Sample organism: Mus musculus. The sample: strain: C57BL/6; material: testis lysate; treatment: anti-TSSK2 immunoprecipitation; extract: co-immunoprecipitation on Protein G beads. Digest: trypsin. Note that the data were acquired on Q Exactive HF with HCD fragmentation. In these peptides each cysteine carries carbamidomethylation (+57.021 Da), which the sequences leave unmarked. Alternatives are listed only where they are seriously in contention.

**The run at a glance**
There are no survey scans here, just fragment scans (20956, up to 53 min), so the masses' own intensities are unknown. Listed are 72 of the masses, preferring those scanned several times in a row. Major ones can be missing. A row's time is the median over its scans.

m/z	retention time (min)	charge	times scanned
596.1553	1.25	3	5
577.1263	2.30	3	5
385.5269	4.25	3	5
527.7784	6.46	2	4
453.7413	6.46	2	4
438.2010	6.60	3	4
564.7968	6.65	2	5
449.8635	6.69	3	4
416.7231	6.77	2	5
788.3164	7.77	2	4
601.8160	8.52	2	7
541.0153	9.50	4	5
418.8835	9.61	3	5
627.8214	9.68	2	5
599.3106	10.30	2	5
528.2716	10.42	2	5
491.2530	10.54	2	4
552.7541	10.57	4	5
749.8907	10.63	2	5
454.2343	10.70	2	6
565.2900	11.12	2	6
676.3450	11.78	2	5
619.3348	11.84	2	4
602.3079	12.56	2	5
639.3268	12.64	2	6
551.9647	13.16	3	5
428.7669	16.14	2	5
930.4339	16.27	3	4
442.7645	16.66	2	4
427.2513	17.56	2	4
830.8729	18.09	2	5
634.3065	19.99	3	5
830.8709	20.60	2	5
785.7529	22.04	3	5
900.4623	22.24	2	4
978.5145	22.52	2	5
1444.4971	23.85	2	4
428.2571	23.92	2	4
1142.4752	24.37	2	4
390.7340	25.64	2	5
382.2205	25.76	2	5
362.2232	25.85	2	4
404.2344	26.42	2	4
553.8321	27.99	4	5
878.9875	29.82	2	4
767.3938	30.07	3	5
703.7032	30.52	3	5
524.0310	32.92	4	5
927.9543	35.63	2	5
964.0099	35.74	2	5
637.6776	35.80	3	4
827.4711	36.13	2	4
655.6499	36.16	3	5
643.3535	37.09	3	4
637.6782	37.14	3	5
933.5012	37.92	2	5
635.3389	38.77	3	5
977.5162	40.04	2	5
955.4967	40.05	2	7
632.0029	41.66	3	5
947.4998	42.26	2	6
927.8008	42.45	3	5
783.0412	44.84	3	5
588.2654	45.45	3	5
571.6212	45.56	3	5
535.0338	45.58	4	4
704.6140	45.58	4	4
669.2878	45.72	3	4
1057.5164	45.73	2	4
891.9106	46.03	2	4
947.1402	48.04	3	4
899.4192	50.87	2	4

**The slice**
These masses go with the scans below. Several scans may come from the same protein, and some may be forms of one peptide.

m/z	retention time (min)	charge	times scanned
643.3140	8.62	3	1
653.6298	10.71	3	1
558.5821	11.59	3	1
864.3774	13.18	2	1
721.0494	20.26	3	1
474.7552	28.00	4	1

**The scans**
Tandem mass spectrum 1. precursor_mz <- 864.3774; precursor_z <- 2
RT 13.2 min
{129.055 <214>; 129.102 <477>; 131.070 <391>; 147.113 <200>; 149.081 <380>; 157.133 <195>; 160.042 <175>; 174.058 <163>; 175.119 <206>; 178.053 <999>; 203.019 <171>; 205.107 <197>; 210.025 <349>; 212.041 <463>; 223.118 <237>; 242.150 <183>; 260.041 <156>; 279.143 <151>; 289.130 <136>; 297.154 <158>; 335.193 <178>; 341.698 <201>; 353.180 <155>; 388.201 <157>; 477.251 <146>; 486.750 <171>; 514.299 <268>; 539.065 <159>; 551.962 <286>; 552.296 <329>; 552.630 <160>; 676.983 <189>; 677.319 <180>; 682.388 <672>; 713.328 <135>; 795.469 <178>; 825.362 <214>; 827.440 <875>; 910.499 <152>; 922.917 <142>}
Fragment assignments: 129.102 (y1-18); 147.113 (y1); 174.058 (b1); 335.193 (y3); 713.328 (y12^2); 825.362 (y7)
Peptide call: [Acetyl]-METENQKTMEESTK
Assignment confidence: 90%
Source protein: La-related protein 7 (Larp7, Q05CL8)

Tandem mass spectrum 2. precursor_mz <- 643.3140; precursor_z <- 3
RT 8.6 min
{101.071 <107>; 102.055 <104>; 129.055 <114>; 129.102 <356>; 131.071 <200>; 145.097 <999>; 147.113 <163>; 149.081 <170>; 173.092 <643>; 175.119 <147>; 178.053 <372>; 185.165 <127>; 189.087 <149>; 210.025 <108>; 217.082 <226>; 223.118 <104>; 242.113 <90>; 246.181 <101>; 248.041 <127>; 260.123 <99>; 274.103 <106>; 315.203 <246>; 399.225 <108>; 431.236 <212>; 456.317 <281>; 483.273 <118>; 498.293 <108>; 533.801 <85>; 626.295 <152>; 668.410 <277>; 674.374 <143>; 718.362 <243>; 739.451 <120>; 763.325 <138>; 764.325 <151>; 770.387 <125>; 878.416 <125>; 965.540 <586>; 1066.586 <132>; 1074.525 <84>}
Fragment assignments: 101.071 (Imm-Q); 102.055 (Imm-E); 129.102 (y1-18); 145.097 (a2); 147.113 (y1); 173.092 (b2); 189.087 (int SE-28); 217.082 (int SE); 242.113 (b3-18); 260.123 (b3); 274.103 (int SEG); 315.203 (y3); 483.273 (y9^2); 533.801 (y10^2); 668.410 (y6); 739.451 (y7); 770.387 (y15^2); 878.416 (y17^2); 965.540 (y9); 1066.586 (y10)
Peptide call: TASEGSEAETPEAPKQPAK
Assignment confidence: 99%
Source protein: La-related protein 7 (Larp7, Q05CL8)

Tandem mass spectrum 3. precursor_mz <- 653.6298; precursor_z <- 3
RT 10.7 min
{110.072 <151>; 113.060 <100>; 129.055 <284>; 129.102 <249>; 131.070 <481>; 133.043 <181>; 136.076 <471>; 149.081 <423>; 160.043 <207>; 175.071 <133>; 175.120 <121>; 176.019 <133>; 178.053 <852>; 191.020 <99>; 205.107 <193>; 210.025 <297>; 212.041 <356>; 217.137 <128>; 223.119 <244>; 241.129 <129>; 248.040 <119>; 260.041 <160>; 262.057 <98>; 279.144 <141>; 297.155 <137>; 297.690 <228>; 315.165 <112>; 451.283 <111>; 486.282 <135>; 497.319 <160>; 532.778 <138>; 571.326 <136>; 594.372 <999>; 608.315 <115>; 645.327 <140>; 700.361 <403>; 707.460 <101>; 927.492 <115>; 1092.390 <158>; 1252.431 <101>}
Fragment assignments: 129.102 (y1-18); 133.043 (Imm-C(cam)); 297.690 (y5^2); 497.319 (y4); 594.372 (y5); 707.460 (y6); 1092.390 (b9); 1252.431 (b10)
Peptide call: ERCSAEDEDCLPPRPK
Assignment confidence: 90%
Source protein: La-related protein 7 (Larp7, Q05CL8)

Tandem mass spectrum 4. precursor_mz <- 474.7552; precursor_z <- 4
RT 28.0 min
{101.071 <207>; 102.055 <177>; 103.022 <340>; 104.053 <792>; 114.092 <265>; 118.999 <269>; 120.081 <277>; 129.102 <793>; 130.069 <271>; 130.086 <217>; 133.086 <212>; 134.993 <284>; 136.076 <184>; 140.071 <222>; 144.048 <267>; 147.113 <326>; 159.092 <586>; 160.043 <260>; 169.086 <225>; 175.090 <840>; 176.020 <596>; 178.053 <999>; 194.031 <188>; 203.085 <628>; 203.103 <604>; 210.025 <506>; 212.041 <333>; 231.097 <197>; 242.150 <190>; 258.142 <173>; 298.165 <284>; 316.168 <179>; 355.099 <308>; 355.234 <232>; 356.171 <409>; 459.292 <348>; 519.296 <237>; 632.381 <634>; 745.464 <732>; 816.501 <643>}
Fragment assignments: 101.071 (Imm-Q); 102.055 (Imm-E); 104.053 (Imm-M); 129.102 (y1-18); 130.086 (y1-17); 136.076 (Imm-Y); 147.113 (y1); 159.092 (Imm-W); 203.103 (a2); 231.097 (b2); 258.142 (y2-17); 459.292 (y4)
Peptide call: TEWMDLKKEYLALQK
Assignment confidence: 60%
Source protein: La-related protein 7 (Larp7, Q05CL8), if the peptide is right
Further peaks fit a co-eluting peptide: MAILQIMK [z=2] - 203.085 (b2); 316.168 (b3); 519.296 (y4); 632.381 (y5); 745.464 (y6); 816.501 (y7)

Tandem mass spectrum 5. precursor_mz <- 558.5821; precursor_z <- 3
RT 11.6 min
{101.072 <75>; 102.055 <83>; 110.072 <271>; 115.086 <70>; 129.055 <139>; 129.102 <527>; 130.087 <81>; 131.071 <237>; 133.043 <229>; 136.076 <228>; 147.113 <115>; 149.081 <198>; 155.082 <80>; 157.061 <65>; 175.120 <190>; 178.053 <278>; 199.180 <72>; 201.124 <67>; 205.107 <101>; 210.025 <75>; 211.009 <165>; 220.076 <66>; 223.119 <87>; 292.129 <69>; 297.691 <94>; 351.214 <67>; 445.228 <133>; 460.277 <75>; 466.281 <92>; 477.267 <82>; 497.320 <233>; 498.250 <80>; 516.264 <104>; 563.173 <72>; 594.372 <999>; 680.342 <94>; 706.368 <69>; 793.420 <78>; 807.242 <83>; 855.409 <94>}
Relative to scan 3, the neutral mass is about 285.14 Da lighter. The peaks in common include that scan's y4, y5 and y5^2. Moved by the same mass: scan 3's b9 to 807.242 (b7 here).
Fragment assignments: 102.055 (Imm-E); 129.102 (y1-18); 130.087 (y1-17); 133.043 (a1); 147.113 (y1); 220.076 (a2); 297.691 (y5^2); 351.214 (int PPR); 497.320 (y4); 563.173 (b5); 594.372 (y5); 807.242 (b7)
Peptide call: CSAEDEDCLPPRPK
Assignment confidence: 90%
Source protein: La-related protein 7 (Larp7, Q05CL8)

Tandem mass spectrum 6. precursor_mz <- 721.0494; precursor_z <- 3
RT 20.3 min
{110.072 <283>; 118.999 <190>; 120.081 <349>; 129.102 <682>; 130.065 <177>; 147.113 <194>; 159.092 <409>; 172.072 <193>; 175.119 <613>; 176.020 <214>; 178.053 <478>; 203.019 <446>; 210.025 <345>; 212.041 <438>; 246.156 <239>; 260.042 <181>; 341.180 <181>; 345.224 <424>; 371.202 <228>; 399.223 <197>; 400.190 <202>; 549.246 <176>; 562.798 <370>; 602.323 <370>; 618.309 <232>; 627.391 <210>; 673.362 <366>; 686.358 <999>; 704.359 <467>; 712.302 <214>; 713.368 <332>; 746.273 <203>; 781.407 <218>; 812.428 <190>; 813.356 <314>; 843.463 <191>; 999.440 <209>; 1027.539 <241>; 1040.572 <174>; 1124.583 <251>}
Fragment assignments: 175.119 (y1); 246.156 (y2); 602.323 (y6); 673.362 (y7); 843.463 (y9)
Peptide call: KGVKYEAPQTTDGLAGALDAR
Assignment confidence: 90%
Source protein: Target of Myb1 membrane trafficking protein (Tom1, O88746)

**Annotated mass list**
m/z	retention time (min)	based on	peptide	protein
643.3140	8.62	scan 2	TASEGSEAETPEAPKQPAK	Larp7
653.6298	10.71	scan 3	ERCSAEDEDCLPPRPK	Larp7
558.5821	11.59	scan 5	CSAEDEDCLPPRPK	Larp7
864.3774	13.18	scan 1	[Acetyl]-METENQKTMEESTK	Larp7
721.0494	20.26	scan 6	KGVKYEAPQTTDGLAGALDAR	Tom1
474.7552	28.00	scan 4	TEWMDLKKEYLALQK (uncertain)	Larp7, if the peptide is right

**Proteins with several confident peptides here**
- Scans 1, 2, 3 and 5: 4 peptides of La-related protein 7 (Larp7, Q05CL8). These scans cover residues 1-14, 251-269 and 291-306 of its 570 residues. Scan 4 may belong here too.